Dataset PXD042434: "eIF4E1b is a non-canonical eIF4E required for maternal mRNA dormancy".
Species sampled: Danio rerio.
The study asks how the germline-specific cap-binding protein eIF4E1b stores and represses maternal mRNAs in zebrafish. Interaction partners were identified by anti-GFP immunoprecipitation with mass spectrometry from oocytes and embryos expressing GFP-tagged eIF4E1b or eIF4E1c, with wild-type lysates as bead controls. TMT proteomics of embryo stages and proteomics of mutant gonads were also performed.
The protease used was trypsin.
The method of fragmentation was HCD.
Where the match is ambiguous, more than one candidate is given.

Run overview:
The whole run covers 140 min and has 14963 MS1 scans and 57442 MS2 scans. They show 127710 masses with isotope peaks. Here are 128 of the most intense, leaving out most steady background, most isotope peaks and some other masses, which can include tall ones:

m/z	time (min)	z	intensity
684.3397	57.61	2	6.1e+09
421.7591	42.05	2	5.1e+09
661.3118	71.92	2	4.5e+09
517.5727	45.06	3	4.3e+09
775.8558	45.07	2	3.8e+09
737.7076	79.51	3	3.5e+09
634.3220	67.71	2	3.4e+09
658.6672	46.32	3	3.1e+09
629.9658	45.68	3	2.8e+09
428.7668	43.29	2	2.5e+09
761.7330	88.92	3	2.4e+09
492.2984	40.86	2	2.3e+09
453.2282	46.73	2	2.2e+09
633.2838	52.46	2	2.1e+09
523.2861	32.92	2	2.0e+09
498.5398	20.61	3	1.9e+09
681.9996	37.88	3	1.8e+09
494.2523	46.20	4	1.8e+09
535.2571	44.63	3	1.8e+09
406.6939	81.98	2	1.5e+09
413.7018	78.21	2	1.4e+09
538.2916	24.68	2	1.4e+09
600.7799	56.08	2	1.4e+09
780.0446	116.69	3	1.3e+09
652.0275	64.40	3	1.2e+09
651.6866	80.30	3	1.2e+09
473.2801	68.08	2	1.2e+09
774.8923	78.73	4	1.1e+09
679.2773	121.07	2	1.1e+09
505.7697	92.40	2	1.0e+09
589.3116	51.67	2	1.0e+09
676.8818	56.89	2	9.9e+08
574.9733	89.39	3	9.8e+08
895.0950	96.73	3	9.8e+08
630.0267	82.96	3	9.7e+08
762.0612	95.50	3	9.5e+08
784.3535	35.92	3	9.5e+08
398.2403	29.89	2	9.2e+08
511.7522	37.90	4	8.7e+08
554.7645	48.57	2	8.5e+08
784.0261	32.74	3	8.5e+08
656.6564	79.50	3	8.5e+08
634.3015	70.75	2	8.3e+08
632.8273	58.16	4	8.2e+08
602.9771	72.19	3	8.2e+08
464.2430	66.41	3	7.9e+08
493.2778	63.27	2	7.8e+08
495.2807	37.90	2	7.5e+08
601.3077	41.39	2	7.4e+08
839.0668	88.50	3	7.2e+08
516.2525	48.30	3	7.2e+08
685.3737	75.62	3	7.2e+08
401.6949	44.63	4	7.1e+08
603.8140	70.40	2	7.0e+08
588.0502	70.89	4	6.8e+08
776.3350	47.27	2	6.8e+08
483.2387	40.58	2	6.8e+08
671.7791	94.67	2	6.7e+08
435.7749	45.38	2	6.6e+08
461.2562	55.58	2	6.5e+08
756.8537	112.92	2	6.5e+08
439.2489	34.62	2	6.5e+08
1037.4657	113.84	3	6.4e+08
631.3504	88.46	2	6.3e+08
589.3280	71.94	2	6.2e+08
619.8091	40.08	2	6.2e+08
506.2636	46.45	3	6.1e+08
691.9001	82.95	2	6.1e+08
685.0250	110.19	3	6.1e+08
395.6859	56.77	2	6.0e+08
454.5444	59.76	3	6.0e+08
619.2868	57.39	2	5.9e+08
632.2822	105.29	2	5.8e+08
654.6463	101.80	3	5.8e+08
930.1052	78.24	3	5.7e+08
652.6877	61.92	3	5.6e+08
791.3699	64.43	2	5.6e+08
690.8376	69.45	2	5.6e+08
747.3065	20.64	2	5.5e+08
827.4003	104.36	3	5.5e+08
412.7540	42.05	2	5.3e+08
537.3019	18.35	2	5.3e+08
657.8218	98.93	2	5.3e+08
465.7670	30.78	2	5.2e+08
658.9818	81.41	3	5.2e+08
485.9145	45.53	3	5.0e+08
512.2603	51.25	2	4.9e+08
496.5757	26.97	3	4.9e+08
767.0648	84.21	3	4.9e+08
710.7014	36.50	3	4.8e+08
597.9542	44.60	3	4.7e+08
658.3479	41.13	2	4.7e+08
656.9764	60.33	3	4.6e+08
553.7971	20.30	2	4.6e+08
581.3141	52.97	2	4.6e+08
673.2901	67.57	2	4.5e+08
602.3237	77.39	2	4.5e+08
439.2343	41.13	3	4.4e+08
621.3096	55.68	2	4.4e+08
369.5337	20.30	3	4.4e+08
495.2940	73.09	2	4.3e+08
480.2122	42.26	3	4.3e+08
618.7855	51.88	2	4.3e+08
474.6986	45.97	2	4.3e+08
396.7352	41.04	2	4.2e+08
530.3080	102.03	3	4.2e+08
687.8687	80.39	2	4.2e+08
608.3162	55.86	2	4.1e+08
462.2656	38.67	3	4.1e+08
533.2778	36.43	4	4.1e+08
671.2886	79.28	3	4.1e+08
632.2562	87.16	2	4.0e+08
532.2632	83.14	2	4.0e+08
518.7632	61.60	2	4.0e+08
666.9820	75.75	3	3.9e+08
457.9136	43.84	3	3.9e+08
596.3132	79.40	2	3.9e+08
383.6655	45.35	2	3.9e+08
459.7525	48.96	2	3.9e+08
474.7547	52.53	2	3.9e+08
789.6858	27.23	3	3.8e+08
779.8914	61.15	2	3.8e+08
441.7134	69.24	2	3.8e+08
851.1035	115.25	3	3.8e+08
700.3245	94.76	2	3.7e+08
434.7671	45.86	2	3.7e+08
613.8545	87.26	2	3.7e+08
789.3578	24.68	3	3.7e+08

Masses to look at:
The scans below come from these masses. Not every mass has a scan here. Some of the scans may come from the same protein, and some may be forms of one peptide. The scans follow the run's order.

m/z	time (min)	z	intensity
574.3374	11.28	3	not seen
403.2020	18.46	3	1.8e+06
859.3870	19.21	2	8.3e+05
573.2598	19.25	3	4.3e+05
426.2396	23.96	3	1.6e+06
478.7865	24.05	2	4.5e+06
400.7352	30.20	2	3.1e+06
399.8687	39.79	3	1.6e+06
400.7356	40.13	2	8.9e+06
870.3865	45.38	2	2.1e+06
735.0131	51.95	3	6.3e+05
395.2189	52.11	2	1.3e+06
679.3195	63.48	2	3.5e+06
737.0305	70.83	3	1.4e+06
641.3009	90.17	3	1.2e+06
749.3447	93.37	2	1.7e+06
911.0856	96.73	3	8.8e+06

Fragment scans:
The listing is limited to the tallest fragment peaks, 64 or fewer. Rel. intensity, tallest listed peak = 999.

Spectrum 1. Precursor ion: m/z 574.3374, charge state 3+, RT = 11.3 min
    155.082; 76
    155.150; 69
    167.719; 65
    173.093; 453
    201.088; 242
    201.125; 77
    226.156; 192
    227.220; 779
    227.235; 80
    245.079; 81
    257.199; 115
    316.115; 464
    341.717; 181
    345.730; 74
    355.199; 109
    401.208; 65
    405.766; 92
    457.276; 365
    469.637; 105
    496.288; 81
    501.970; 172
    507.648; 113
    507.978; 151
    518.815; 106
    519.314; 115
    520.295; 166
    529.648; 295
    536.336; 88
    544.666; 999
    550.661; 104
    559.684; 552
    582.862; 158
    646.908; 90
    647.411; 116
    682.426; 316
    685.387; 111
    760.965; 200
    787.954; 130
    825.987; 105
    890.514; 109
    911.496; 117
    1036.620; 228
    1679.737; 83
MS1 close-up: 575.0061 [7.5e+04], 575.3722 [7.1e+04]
Peak assignments: y5 457.28, y7 +PK 682.43, y7 2+ 341.72, y8 2+ +K 405.77, y10 +PE 1036.62, y10 2+ 518.82, y11 2+ +K 582.86, y12 2+ +K 646.91, y14 2+ +DI 760.97, y14 3+ 507.65, y15 3+ +E 550.66, b2 +AE 201.09, b3 +D 316.12, b6 +IKK 685.39, b9 2+ +PEK 520.30, b15 2+ 787.95, y2-NH3 201.13, a2 173.09, int(KP) 226.16, int(ED) 245.08, int(KK) 257.20, int(KPE) 355.20, y14 3+ iso1 507.98, y10 2+ iso1 519.31, y12 2+ iso1 647.41
ID: AEDIKKPEKPKPAAAK - near certain, 99%
From: H1.0 linker histone (h1-0, Q6NYV3)

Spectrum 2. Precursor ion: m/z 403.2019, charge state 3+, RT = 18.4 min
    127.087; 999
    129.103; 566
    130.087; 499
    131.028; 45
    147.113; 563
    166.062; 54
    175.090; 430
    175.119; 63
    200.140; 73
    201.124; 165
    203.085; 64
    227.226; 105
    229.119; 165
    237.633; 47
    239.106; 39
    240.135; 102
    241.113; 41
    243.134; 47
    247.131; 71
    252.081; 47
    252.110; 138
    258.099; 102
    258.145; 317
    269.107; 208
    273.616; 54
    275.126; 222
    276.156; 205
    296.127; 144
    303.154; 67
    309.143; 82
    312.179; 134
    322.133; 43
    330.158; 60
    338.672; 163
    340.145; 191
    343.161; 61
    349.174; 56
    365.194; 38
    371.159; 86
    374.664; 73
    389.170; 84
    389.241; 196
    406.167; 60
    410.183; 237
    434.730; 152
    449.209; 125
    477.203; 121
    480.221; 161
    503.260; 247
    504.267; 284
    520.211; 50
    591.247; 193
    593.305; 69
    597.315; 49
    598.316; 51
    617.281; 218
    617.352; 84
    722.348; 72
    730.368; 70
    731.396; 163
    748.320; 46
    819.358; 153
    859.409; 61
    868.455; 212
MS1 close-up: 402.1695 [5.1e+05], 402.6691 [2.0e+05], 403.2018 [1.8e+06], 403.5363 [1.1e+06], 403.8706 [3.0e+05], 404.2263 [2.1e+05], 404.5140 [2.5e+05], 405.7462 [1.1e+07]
Peak assignments: y1 +K 147.11, y2 +E 276.16, y3 +L 389.24, y4 +D 504.27, y5 +I 617.35, y6 +N 731.40, y7 +H 868.46, y7 2+ 434.73, y8 2+ +H 503.26, b2 +AM 203.09, b3 +H 340.15, b4 +H 477.20, b4 2+ 239.11, b5 +N 591.25, b5 2+ 296.13, b7 +ID 819.36, b7 2+ 410.18, y1-H2O 129.10, y1-NH3 130.09, y2-H2O 258.15, b3-H2O 322.13, a2 175.09, a4 449.21, int(ID-CO) 201.12, int(ID) 229.12, int(MH-CO) 241.11, int(LE) 243.13, int(HH-CO) 247.13, int(HN) 252.11, int(MH) 269.11, int(HH) 275.13, int(NID) 343.16, int(HNI) 365.19, int(HHN) 389.17, int(MHH) 406.17, int(HNID) 480.22, int(MHHN) 520.21
ID: AMHHNIDLEK - near certain, 99%
From: Aspartate--tRNA ligase, cytoplasmic (dars1, A0AUR8)

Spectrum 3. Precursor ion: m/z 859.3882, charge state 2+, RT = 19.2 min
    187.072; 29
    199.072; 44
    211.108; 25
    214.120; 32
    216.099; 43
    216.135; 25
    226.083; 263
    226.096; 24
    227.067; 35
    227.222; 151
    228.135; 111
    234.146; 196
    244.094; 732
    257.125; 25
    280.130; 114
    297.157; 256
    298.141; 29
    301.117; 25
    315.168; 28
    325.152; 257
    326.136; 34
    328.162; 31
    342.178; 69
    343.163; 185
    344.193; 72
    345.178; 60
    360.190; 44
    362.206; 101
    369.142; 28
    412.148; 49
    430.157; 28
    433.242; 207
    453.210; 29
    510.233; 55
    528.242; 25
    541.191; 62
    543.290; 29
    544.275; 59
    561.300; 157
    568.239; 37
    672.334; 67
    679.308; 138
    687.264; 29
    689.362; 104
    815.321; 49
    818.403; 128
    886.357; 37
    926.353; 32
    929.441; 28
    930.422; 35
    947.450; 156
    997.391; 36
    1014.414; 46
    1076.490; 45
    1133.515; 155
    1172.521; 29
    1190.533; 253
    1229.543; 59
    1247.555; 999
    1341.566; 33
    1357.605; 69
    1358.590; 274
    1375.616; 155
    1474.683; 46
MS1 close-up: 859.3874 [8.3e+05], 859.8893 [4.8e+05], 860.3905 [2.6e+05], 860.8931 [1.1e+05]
Peak assignments: y2 +SK 234.15, y3 +Q 362.21, y4 +A 433.24, y5 +Q 561.30, y6 +Q 689.36, y7 +E 818.40, y8 +E 947.45, y9 +E 1076.49, y10 +G 1133.52, y11 +G 1190.53, y12 +G 1247.56, y13 +Q 1375.62, y14 +V 1474.68, b2 +EN 244.09, b3 +V 343.16, b5 +QG 528.24, y2-H2O 216.14, y3-H2O 344.19, y3-NH3 345.18, y5-H2O 543.29, y5-NH3 544.28, y6-NH3 672.33, y8-H2O 929.44, y8-NH3 930.42, y11-H2O 1172.52, y12-H2O 1229.54, y13-H2O 1357.61, y13-NH3 1358.59, y13-H2O 2+ 679.31, b2-H2O 226.08, b2-NH3 227.07, b3-H2O 325.15, b3-NH3 326.14, b4-H2O 453.21, b5-H2O 510.23, b6-NH3 568.24, a2 216.10, a3 315.17, int(GE) 187.07, int(NV) 214.12, int(VQ) 228.14, int(QQ) 257.13, int(GGGE) 301.12, int(QQA) 328.16, int(NVQ) 342.18
ID: ENVQGGGEEEQQAQSK - near certain, 99%
From: Aspartate--tRNA ligase, cytoplasmic (dars1, A0AUR8)

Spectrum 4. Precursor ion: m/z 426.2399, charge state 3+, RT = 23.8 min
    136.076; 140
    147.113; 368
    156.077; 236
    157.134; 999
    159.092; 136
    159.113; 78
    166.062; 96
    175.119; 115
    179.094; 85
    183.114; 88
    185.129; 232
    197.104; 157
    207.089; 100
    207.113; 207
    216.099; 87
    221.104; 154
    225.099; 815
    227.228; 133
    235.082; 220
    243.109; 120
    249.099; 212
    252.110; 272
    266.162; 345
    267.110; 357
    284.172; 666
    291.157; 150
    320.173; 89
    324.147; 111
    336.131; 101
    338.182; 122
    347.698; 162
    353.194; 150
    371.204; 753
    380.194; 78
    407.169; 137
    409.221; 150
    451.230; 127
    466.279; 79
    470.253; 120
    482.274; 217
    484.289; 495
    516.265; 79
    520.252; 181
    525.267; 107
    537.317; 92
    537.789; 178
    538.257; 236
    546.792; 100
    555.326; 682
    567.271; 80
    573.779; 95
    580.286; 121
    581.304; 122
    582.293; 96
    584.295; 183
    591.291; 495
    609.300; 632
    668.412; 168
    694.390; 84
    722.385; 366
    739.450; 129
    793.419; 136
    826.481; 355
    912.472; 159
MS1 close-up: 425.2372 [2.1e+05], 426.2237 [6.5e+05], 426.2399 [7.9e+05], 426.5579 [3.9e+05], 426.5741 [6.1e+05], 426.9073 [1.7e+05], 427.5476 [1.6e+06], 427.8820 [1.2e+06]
Peak assignments: y1 +K 147.11, y2 +H 284.17, y3 +S 371.20, y4 +I 484.29, y5 +A 555.33, y6 +L 668.41, y7 +A 739.45, y8 +S 826.48, y9 2+ +H 482.27, y10 2+ +E 546.79, b2 +AL 185.13, b4 +EH 451.23, b6 +SA 609.30, b7 +L 722.39, b8 +A 793.42, y2-H2O 266.16, y3-H2O 353.19, y4-H2O 466.28, y5-H2O 537.32, y10-H2O 2+ 537.79, b5-H2O 520.25, b6-H2O 591.29, a2 157.13, a6 581.30, a7 694.39, int(HS-CO) 197.10, int(HS-H2O) 207.09, int(HS) 225.10, int(EH-H2O) 249.10, int(EH) 267.11, int(ISH-H2O) 320.17, int(ISH) 338.18, int(LEH) 380.19, int(HSAL) 409.22
ID: ALEHSALAISHK - near certain, 99%
From: CTP synthase 1 (ctps1, Q6PEI7)

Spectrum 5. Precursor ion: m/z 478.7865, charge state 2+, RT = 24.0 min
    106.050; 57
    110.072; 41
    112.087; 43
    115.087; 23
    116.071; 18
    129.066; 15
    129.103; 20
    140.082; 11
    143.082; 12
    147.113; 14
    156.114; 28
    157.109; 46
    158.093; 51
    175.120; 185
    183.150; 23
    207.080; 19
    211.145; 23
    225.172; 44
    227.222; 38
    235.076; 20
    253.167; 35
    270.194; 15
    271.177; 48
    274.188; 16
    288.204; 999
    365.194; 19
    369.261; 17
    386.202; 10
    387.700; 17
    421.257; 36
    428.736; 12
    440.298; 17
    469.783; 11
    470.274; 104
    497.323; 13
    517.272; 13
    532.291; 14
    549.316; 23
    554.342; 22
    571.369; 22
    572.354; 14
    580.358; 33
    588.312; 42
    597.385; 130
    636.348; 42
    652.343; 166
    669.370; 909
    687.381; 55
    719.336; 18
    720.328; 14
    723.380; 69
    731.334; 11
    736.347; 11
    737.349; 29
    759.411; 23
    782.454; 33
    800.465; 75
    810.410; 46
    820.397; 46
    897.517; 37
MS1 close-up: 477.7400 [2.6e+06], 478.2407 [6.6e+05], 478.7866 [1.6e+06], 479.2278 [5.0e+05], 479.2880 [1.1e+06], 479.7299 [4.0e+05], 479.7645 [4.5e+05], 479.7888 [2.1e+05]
Peak assignments: y1 +R 175.12, y2 +L 288.20, y5 +GGD 517.27, y6 +A 588.31, y7 +V 687.38, y8 +L 800.47, b2 +RL 270.19, b3 +V 369.26, b4 +A 440.30, b5 +G 497.32, b6 +G 554.34, b7 +D 669.37, b8 +L 782.45, y1-H2O 157.11, y1-NH3 158.09, y2-NH3 271.18, y3-NH3 386.20, b2-NH3 253.17, b7-NH3 652.34, parent-H2O 2+ 469.78, parent-NH3 2+ 470.27, int(AG) 129.07, R-NH3 immonium 112.09
ID: RLVAGGDLR - near certain, 99%
From: H1.0 linker histone (h1-0, Q6NYV3)

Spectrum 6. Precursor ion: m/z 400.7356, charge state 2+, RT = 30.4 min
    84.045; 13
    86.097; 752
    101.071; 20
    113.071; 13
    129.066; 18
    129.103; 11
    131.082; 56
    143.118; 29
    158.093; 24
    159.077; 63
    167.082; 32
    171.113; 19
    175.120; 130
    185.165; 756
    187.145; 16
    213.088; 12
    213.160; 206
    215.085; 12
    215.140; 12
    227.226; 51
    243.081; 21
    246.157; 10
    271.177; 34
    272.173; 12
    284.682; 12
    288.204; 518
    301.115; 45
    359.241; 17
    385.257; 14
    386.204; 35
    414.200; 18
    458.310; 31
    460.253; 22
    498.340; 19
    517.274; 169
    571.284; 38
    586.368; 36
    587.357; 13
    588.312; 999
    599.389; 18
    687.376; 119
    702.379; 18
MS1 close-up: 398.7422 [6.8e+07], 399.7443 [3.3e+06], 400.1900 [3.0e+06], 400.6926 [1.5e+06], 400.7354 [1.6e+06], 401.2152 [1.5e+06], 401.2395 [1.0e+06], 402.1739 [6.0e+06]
Relative to scan 5, the neutral mass is about 156.10 Da lighter. Recurring here: scan 5's y1, y2, y5, y6 and y7. Moved by the same mass: scan 5's b3 to 213.16 (b2 here).
Peak assignments: y1 +R 175.12, y2 +L 288.20, y4 +GD 460.25, y5 +G 517.27, y6 +A 588.31, y7 +V 687.38, b2 +LV 213.16, y1-NH3 158.09, y2-NH3 271.18, y3-NH3 386.20, y6-NH3 571.28, a2 185.17, int(AG-CO) 101.07, int(AG) 129.07, int(VA-CO) 143.12, int(VA) 171.11, int(AGGD) 301.12, L/I immonium 86.10
ID: LVAGGDLR - near certain, 99%
From: H1.0 linker histone (h1-0, Q6NYV3)

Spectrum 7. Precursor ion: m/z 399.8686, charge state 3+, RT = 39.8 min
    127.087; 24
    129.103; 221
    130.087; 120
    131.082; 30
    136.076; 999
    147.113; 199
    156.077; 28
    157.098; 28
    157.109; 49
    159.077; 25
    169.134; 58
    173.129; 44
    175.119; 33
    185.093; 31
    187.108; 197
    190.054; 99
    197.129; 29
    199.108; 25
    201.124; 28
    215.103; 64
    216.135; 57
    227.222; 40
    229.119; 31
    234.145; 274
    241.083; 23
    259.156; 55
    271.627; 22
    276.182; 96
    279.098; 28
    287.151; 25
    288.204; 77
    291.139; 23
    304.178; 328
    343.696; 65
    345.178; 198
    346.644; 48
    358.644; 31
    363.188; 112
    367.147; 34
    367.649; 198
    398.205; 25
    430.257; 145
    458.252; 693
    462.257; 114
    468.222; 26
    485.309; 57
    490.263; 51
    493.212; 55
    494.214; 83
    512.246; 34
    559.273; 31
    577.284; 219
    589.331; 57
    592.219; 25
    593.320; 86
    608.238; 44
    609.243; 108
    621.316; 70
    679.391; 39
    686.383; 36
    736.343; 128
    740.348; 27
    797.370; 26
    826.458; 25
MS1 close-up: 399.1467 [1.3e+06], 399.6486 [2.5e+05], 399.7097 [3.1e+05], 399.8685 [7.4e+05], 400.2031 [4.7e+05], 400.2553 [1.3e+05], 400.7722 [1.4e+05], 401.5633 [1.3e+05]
Peak assignments: y1 +K 147.11, y2 +S 234.15, y3 +E 363.19, y4 +V 462.26, y5 +D 577.28, y6 +Y 740.35, y7 +G 797.37, b2 +RF 304.18, b4 +PG 458.25, b5 +Y 621.32, b6 +D 736.34, y1-H2O 129.10, y1-NH3 130.09, y2-H2O 216.14, y3-H2O 345.18, y5-H2O 559.27, y9-H2O 2+ 512.25, b2-NH3 287.15, a2 276.18, a4 430.26, a5 593.32, int(DV-CO) 187.11, int(VE-CO) 201.12, int(DV) 215.10, int(VE) 229.12, int(YD) 279.10, Y immonium 136.08
ID: RFPGYDVESK - near certain, 99%
From: Large ribosomal subunit protein uL18 (rpl5b, Q6IQB1)

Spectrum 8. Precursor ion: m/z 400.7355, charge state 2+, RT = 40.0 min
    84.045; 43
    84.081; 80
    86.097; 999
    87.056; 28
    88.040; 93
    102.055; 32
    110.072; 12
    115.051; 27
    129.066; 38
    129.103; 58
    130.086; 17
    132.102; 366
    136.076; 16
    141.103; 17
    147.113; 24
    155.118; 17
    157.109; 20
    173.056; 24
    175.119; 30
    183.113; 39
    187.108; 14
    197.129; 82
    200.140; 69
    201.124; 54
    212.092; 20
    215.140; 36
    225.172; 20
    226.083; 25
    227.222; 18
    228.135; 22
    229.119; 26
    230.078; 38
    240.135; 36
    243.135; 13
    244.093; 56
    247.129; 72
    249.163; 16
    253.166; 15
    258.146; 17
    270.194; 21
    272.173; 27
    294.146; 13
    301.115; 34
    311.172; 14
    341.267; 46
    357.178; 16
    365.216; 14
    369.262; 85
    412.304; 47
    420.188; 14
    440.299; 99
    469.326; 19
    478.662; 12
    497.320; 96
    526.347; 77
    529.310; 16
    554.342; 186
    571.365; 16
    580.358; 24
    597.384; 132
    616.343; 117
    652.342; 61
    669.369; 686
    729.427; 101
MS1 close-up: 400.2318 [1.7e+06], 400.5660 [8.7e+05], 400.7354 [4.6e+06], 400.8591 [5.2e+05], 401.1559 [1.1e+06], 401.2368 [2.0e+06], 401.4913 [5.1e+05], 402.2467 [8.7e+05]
Against scan 5, the neutral mass is about 156.10 Da lighter. The peaks in common include scan 5's b2, b3, b4, b5, b6 and b7. Moved by the same mass: scan 5's y2 to 132.10 (y1 here).
Peak assignments: y1 +L 132.10, y2 +D 247.13, b2 +RL 270.19, b3 +V 369.26, b4 +A 440.30, b5 +G 497.32, b5 2+ 249.16, b6 +G 554.34, b7 +D 669.37, y2-H2O 229.12, b2-NH3 253.17, b7-NH3 652.34, a3 341.27, a4 412.30, a5 469.33, a6 526.35, int(GG-CO) 87.06, int(GG) 115.05, int(AG) 129.07, int(GD) 173.06, int(VAG) 228.14, int(GGD) 230.08, int(AGGD) 301.12, L/I immonium 86.10, D immonium 88.04
ID: RLVAGGDL - near certain, 99%
From: H1.0 linker histone (h1-0, Q6NYV3)

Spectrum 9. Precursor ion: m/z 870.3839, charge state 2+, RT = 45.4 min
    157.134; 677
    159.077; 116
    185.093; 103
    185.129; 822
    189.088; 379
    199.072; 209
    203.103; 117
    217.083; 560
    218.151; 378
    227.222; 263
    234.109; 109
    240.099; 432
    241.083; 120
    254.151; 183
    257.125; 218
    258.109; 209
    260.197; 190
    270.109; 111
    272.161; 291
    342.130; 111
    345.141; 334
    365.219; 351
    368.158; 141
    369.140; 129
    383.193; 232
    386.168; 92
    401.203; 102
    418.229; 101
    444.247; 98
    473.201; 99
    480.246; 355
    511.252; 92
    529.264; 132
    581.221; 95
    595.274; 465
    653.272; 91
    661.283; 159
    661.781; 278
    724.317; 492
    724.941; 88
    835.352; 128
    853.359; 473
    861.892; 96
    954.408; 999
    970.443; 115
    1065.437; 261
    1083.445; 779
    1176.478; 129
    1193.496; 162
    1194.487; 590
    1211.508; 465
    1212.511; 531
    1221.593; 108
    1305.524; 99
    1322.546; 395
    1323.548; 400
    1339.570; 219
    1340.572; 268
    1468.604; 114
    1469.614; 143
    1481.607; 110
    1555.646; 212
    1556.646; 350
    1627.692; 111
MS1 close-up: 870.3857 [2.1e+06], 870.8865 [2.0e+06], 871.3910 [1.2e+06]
Peak assignments: y2 +AK 218.15, y3 +F 365.22, y4 +D 480.25, y5 +D 595.27, y6 +E 724.32, y7 +E 853.36, y8 +T 954.41, y9 +E 1083.45, y10 +Q 1211.51, y11 +Q 1339.57, y12 +E 1468.60, y13 +S 1555.65, b2 +LA 185.13, b3 +S 272.16, b4 +E 401.20, b5 +Q 529.26, y7-H2O 835.35, y9-H2O 1065.44, y10-H2O 1193.50, y10-NH3 1194.49, y11-NH3 1322.55, y11-H2O 2+ 661.28, b3-H2O 254.15, b4-H2O 383.19, b5-H2O 511.25, a2 157.13, int(AS) 159.08, int(SE-CO) 189.09, int(SE-H2O) 199.07, int(SE) 217.08, int(EQ-H2O) 240.10, int(QQ) 257.13, int(EQ) 258.11, int(SEQ) 345.14, int(EQQ-H2O) 368.16, int(EQQ) 386.17, int(SEQQ) 473.20, y10 iso1 1212.51, y11-NH3 iso1 1323.55, y11 iso1 1340.57, y12 iso1 1469.61, y13 iso1 1556.65
ID: LASEQQETEEDDFAK - near certain, 99%
From: Aspartate--tRNA ligase, cytoplasmic (dars1, A0AUR8)

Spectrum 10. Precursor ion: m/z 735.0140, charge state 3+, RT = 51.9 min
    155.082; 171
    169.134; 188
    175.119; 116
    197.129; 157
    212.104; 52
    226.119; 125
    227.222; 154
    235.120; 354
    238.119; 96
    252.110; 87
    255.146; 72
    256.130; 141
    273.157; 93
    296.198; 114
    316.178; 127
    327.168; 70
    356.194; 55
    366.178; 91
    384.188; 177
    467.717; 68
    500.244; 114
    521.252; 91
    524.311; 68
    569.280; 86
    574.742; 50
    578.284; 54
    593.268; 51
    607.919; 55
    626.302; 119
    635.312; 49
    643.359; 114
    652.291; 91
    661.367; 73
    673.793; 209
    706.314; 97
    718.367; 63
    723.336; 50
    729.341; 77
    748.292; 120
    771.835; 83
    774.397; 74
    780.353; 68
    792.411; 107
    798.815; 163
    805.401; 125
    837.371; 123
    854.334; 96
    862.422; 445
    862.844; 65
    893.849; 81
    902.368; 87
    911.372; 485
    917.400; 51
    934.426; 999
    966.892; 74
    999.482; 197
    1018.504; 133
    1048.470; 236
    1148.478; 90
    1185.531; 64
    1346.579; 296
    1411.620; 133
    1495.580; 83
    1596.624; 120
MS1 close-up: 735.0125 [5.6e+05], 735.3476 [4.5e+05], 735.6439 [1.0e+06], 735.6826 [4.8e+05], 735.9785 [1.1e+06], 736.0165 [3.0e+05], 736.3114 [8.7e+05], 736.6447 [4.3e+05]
Peak assignments: y1 +R 175.12, y5 521.25, y6 +M 652.29, y7 +Q 780.35, y8 +G 837.37, y9 +P 934.43, y9 2+ 467.72, y10 +N 1048.47, y11 +H 1185.53, y11 2+ 593.27, y13 +PE 1411.62, y13 2+ 706.31, y14 2+ +M 771.84, b2 +HP 235.12, b6 661.37, b7 +M 792.41, b9 +PE 1018.50, b10 2+ +H 578.28, b11 2+ +N 635.31, y9-NH3 917.40, b3-H2O 316.18, b6-H2O 643.36, b7-H2O 774.40, b10-H2O 2+ 569.28, b11-H2O 2+ 626.30, parent-NH3 3+ 729.34, int(PG) 155.08, int(PV-CO) 169.13, int(PV) 197.13, int(NP) 212.10, int(HN) 252.11, int(PVV) 296.20, int(PVVID) 524.31
ID: HPVVIDMPEHNPGQMGGTMR - near certain, 99%
From: CTP synthase 1 (ctps1, Q6PEI7)

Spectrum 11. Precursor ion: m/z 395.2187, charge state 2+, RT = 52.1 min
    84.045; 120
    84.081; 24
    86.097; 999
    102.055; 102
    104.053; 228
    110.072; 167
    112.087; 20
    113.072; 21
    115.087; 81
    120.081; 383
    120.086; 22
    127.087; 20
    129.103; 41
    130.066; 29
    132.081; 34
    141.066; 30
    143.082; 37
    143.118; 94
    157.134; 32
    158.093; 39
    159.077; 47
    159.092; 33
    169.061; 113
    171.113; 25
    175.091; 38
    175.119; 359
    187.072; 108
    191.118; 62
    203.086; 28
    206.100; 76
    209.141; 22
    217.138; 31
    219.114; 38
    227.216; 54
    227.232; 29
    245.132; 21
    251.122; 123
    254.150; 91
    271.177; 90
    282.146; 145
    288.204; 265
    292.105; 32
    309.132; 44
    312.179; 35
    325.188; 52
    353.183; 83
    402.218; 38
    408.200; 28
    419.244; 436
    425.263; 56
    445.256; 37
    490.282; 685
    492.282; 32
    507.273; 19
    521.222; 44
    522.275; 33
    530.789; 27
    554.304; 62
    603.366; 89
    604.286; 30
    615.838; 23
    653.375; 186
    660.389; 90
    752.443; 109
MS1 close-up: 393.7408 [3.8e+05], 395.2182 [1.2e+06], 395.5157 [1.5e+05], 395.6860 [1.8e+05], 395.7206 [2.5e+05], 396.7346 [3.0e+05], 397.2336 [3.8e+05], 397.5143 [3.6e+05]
Peak assignments: y1 +R 175.12, y2 +L 288.20, y3 +M 419.24, y4 +A 490.28, y5 +L 603.37, y6 +G 660.39, b2 +EG 187.07, y1-NH3 158.09, y2-NH3 271.18, y3-NH3 402.22, b2-H2O 169.06, b3-H2O 282.15, b4-H2O 353.18, a1 102.06, a2 159.08, int(GL-CO) 143.12, int(GL) 171.11, int(AM-CO) 175.09, int(AM) 203.09, int(ML-CO) 217.14, int(ML) 245.13, E-H2O immonium 84.05, L/I immonium 86.10, M immonium 104.05, R-NH3 immonium 112.09
ID: EGLAMLR - near certain, 99%
From: Aspartate--tRNA ligase, cytoplasmic (dars1, A0AUR8)

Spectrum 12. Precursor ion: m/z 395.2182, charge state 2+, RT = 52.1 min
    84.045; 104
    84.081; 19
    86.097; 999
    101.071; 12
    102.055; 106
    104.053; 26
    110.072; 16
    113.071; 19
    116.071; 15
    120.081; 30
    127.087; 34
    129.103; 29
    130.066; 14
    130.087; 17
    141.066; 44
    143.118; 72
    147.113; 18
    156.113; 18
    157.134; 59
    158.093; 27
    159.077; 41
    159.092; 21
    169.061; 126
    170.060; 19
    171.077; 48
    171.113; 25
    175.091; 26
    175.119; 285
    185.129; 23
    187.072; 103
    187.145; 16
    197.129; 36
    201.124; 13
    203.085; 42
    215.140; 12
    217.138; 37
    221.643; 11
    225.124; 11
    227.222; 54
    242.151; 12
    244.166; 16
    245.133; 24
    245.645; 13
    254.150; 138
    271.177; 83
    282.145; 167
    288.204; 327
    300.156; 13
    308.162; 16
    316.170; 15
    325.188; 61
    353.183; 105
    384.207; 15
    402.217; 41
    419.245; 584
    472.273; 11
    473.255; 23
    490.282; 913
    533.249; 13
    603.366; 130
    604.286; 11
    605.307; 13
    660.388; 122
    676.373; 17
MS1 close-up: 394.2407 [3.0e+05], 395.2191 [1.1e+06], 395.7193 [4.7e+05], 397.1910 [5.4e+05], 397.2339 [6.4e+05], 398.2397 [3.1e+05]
The same precursor as scan 11 and at about the same time. Shared peaks include scan 11's b2, y1, y2, y3, y4, y5 and y6.
Peak assignments: y1 +R 175.12, y2 +L 288.20, y3 +M 419.25, y4 +A 490.28, y4 2+ 245.65, y5 +L 603.37, y6 +G 660.39, b2 +EG 187.07, b3 +L 300.16, y1-NH3 158.09, y2-NH3 271.18, y3-NH3 402.22, y4-H2O 472.27, y4-NH3 473.26, b2-H2O 169.06, b3-H2O 282.15, b4-H2O 353.18, a1 102.06, a2 159.08, int(GL-CO) 143.12, int(LA-CO) 157.13, int(GL) 171.11, int(AM-CO) 175.09, int(LA) 185.13, int(AM) 203.09, int(ML-CO) 217.14, int(GLA) 242.15, int(ML) 245.13, int(LAM) 316.17, E-H2O immonium 84.05, L/I immonium 86.10, M immonium 104.05
ID: EGLAMLR - near certain, 99%
From: Aspartate--tRNA ligase, cytoplasmic (dars1, A0AUR8)

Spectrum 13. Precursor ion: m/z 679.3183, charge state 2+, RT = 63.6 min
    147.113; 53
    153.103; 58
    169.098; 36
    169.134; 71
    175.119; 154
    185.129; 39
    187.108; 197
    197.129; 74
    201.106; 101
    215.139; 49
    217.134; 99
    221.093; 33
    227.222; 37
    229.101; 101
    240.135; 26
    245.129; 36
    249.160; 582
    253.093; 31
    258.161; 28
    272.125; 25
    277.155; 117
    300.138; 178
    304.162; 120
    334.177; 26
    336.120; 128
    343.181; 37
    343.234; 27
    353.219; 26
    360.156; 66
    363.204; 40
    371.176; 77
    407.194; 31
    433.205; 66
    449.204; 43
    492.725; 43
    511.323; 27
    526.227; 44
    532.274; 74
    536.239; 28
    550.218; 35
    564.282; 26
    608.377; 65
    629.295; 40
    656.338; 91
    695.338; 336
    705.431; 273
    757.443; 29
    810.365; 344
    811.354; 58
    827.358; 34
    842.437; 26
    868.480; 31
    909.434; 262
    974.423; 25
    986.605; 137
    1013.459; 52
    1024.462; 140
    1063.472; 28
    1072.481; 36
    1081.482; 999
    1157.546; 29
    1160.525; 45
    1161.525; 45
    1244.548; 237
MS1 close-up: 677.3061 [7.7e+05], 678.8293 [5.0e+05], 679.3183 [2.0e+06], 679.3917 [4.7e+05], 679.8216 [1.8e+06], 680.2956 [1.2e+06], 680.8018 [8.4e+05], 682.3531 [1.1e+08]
Peak assignments: y1 +R 175.12, y2 +E 304.16, y3 +E 433.21, y4 +V 532.27, y5 +Y 695.34, y6 +D 810.37, y7 +V 909.43, y8 +D 1024.46, y9 +G 1081.48, y10 +Y 1244.55, b2 +LY 277.16, b3 +G 334.18, b4 +D 449.20, y9-H2O 1063.47, a2 249.16, int(YG) 221.09, int(GDV) 272.13, int(YGD) 336.12
ID: LYGDVDYVEER - near certain, 99%
From: CTP synthase 1 (ctps1, Q6PEI7)

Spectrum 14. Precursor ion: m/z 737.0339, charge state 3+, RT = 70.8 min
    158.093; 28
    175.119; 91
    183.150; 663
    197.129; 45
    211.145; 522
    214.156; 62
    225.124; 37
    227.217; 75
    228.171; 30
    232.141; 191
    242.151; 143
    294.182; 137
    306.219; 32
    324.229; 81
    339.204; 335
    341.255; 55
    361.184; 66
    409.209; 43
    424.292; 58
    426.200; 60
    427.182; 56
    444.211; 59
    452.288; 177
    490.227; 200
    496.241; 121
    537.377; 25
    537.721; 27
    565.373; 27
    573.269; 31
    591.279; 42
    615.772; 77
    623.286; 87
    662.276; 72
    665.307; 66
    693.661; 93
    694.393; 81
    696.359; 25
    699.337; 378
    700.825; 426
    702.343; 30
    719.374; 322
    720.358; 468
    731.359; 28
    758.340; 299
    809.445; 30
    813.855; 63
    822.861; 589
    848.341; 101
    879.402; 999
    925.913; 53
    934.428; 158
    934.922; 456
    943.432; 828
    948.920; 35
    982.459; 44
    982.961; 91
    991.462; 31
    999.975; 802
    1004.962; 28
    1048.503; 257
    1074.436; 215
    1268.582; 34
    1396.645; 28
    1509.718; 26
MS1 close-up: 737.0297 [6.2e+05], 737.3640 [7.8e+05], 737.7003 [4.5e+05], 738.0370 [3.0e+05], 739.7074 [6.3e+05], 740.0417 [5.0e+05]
Peak assignments: y1 +R 175.12, y2 +G 232.14, y3 +E 361.18, y4 +E 490.23, y6 +GD 662.28, y8 +GE 848.34, y10 +PE 1074.44, y10 2+ 537.72, y11 2+ +R 615.77, y12 2+ +V 665.31, y13 2+ +A 700.83, y14 2+ +D 758.34, y15 2+ +E 822.86, y16 2+ +L 879.40, y17 2+ +Q 943.43, y18 2+ +L 999.98, y19 2+ +P 1048.50, y19 3+ 699.34, b2 +LP 211.15, b3 +L 324.23, b4 +Q 452.29, b5 +L 565.37, b7 +ED 809.45, y1-NH3 158.09, y15-H2O 2+ 813.86, y17-H2O 2+ 934.43, y17-NH3 2+ 934.92, y18-NH3 2+ 991.46, b3-H2O 306.22, a2 183.15, a4 424.29, a5 537.38, parent-NH3 3+ 731.36, int(LQ-CO) 214.16, int(LQ) 242.15, int(PLQ) 339.20, int(PLQLED) 696.36
ID: LPLQLEDAVRPEGEGDEEGR - near certain, 99%
From: Aspartate--tRNA ligase, cytoplasmic (dars1, A0AUR8)

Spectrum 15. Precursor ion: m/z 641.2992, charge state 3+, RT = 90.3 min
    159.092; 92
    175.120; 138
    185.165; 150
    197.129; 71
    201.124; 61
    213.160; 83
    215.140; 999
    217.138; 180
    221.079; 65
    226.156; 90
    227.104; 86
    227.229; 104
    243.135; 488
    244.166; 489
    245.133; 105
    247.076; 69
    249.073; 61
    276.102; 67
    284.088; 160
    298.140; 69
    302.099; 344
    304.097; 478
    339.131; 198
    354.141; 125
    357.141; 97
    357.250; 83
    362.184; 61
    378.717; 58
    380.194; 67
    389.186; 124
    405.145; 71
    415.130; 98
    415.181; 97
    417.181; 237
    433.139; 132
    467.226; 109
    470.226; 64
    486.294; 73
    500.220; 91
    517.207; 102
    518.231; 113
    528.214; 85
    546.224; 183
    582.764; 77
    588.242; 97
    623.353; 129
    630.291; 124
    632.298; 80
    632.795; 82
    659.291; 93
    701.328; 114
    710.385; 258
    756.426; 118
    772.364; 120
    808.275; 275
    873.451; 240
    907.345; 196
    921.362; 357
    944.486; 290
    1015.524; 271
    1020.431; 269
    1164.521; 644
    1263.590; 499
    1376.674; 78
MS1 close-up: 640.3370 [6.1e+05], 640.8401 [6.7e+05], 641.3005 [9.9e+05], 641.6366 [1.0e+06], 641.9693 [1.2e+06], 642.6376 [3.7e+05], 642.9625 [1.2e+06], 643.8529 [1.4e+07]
Peak assignments: y2 +PK 244.17, y3 +L 357.25, y4 +E 486.29, y5 +H 623.35, y6 +S 710.39, y7 +Y 873.45, y8 +A 944.49, y9 +A 1015.52, y10 +C[+45.9877] 1164.52, y10 2+ 582.76, y11 +V 1263.59, y11 2+ 632.30, y12 +I 1376.67, b2 +IE 243.14, b4 +GD 415.18, b5 +M 546.22, y2-H2O 226.16, b5-H2O 528.21, a2 215.14, a5 518.23, int(IV-CO) 185.17, int(IV) 213.16, int(MI-CO) 217.14, int(VC[+45.9877]-CO) 221.08, int(MI) 245.13, int(DM) 247.08, int(VC[+45.9877]) 249.07, int(EGD-H2O) 284.09, int(EGD) 302.10, int(GDM) 304.10, int(SHE) 354.14, int(HEL-H2O) 362.18, int(HEL) 380.19, int(GDMI) 417.18, int(EGDM) 433.14, int(SHEL) 467.23, int(YSHE) 517.21, y11 2+ iso1 632.80
ID: IEGDMIVC[+45.9877]AAYSHELPK - very likely, 90%
From: Large ribosomal subunit protein uL18 (rpl5b, Q6IQB1)

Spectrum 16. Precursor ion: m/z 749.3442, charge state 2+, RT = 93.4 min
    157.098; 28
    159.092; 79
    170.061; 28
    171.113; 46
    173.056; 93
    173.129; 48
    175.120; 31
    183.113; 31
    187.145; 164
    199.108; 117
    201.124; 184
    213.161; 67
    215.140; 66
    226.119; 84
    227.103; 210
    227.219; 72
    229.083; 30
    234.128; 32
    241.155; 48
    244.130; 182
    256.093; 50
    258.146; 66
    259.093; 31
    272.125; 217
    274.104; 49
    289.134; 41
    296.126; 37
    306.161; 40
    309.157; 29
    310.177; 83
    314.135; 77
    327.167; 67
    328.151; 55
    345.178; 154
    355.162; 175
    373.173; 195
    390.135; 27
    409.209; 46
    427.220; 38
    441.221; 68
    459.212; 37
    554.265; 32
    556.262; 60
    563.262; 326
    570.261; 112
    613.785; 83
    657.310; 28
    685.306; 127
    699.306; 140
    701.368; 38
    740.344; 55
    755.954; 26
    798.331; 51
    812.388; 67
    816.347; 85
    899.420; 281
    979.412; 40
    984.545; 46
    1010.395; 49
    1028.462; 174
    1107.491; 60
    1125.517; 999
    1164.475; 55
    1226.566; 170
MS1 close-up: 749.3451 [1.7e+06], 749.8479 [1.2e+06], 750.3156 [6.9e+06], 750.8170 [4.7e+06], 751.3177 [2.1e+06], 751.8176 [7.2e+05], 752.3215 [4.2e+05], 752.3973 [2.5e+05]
Peak assignments: y2 +YK 310.18, y3 +M 441.22, y4 +E 570.26, y5 +E 699.31, y6 +I 812.39, y7 +S 899.42, y8 +E 1028.46, y9 +P 1125.52, y9 2+ 563.26, y10 +T 1226.57, y10 2+ 613.79, b2 +N(deam)G 173.06, b3 +V 272.13, b4 +T 373.17, b4-H2O 355.16, a3 244.13, a4 345.18, parent-H2O 2+ 740.34, int(GV) 157.10, int(TP-CO) 171.11, int(VT-CO) 173.13, int(VT-H2O) 183.11, int(TP) 199.11, int(VT) 201.12, int(PE) 227.10, int(GVT) 258.15, int(EE) 259.09, int(PES-H2O) 296.13, int(PES) 314.14, int(TPE) 328.15, int(EEM) 390.14, int(VTPE) 427.22, int(ESIE) 459.21, int(PESIE) 556.26, int(PESIEE) 685.31
ID: N(deam)GVTPESIEEMYK - near certain, 98%
From: a variant or close relative of Large ribosomal subunit protein uL18 (rpl5b, Q6IQB1)

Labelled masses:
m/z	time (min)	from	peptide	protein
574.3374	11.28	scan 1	AEDIKKPEKPKPAAAK	h1-0
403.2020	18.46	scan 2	AMHHNIDLEK	dars1
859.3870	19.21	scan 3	ENVQGGGEEEQQAQSK	dars1
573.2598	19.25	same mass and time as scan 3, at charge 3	ENVQGGGEEEQQAQSK	dars1
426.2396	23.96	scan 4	ALEHSALAISHK	ctps1
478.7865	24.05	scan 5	RLVAGGDLR	h1-0
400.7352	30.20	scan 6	LVAGGDLR	h1-0
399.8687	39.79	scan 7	RFPGYDVESK	rpl5b
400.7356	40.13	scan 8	RLVAGGDL	h1-0
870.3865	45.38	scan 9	LASEQQETEEDDFAK	dars1
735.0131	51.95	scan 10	HPVVIDMPEHNPGQMGGTMR	ctps1
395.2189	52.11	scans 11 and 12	EGLAMLR	dars1
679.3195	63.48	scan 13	LYGDVDYVEER	ctps1
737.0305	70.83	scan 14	LPLQLEDAVRPEGEGDEEGR	dars1
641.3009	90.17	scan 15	IEGDMIVC[+45.9877]AAYSHELPK	rpl5b
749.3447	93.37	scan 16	N(deam)GVTPESIEEMYK	a variant or close relative of rpl5b
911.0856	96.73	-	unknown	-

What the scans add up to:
- Scans 1, 5, 6 and 8: 4 peptides of H1.0 linker histone (h1-0, Q6NYV3). These scans cover residues 73-81 and 97-112 of its 199 residues.
- Scans 2, 3, 9, 11, 12 and 14: 5 peptides of Aspartate--tRNA ligase, cytoplasmic (dars1, A0AUR8). These scans cover residues 4-19, 42-56, 182-201, 380-386 and 472-481 of its 531 residues.
- Scans 4, 10 and 13: 3 peptides of CTP synthase 1 (ctps1, Q6PEI7). These scans cover residues 320-331, 430-449 and 467-477 of its 591 residues.
- Scans 7, 15 and 16: 3 peptides of Large ribosomal subunit protein uL18 (rpl5b, Q6IQB1) or of its close relatives.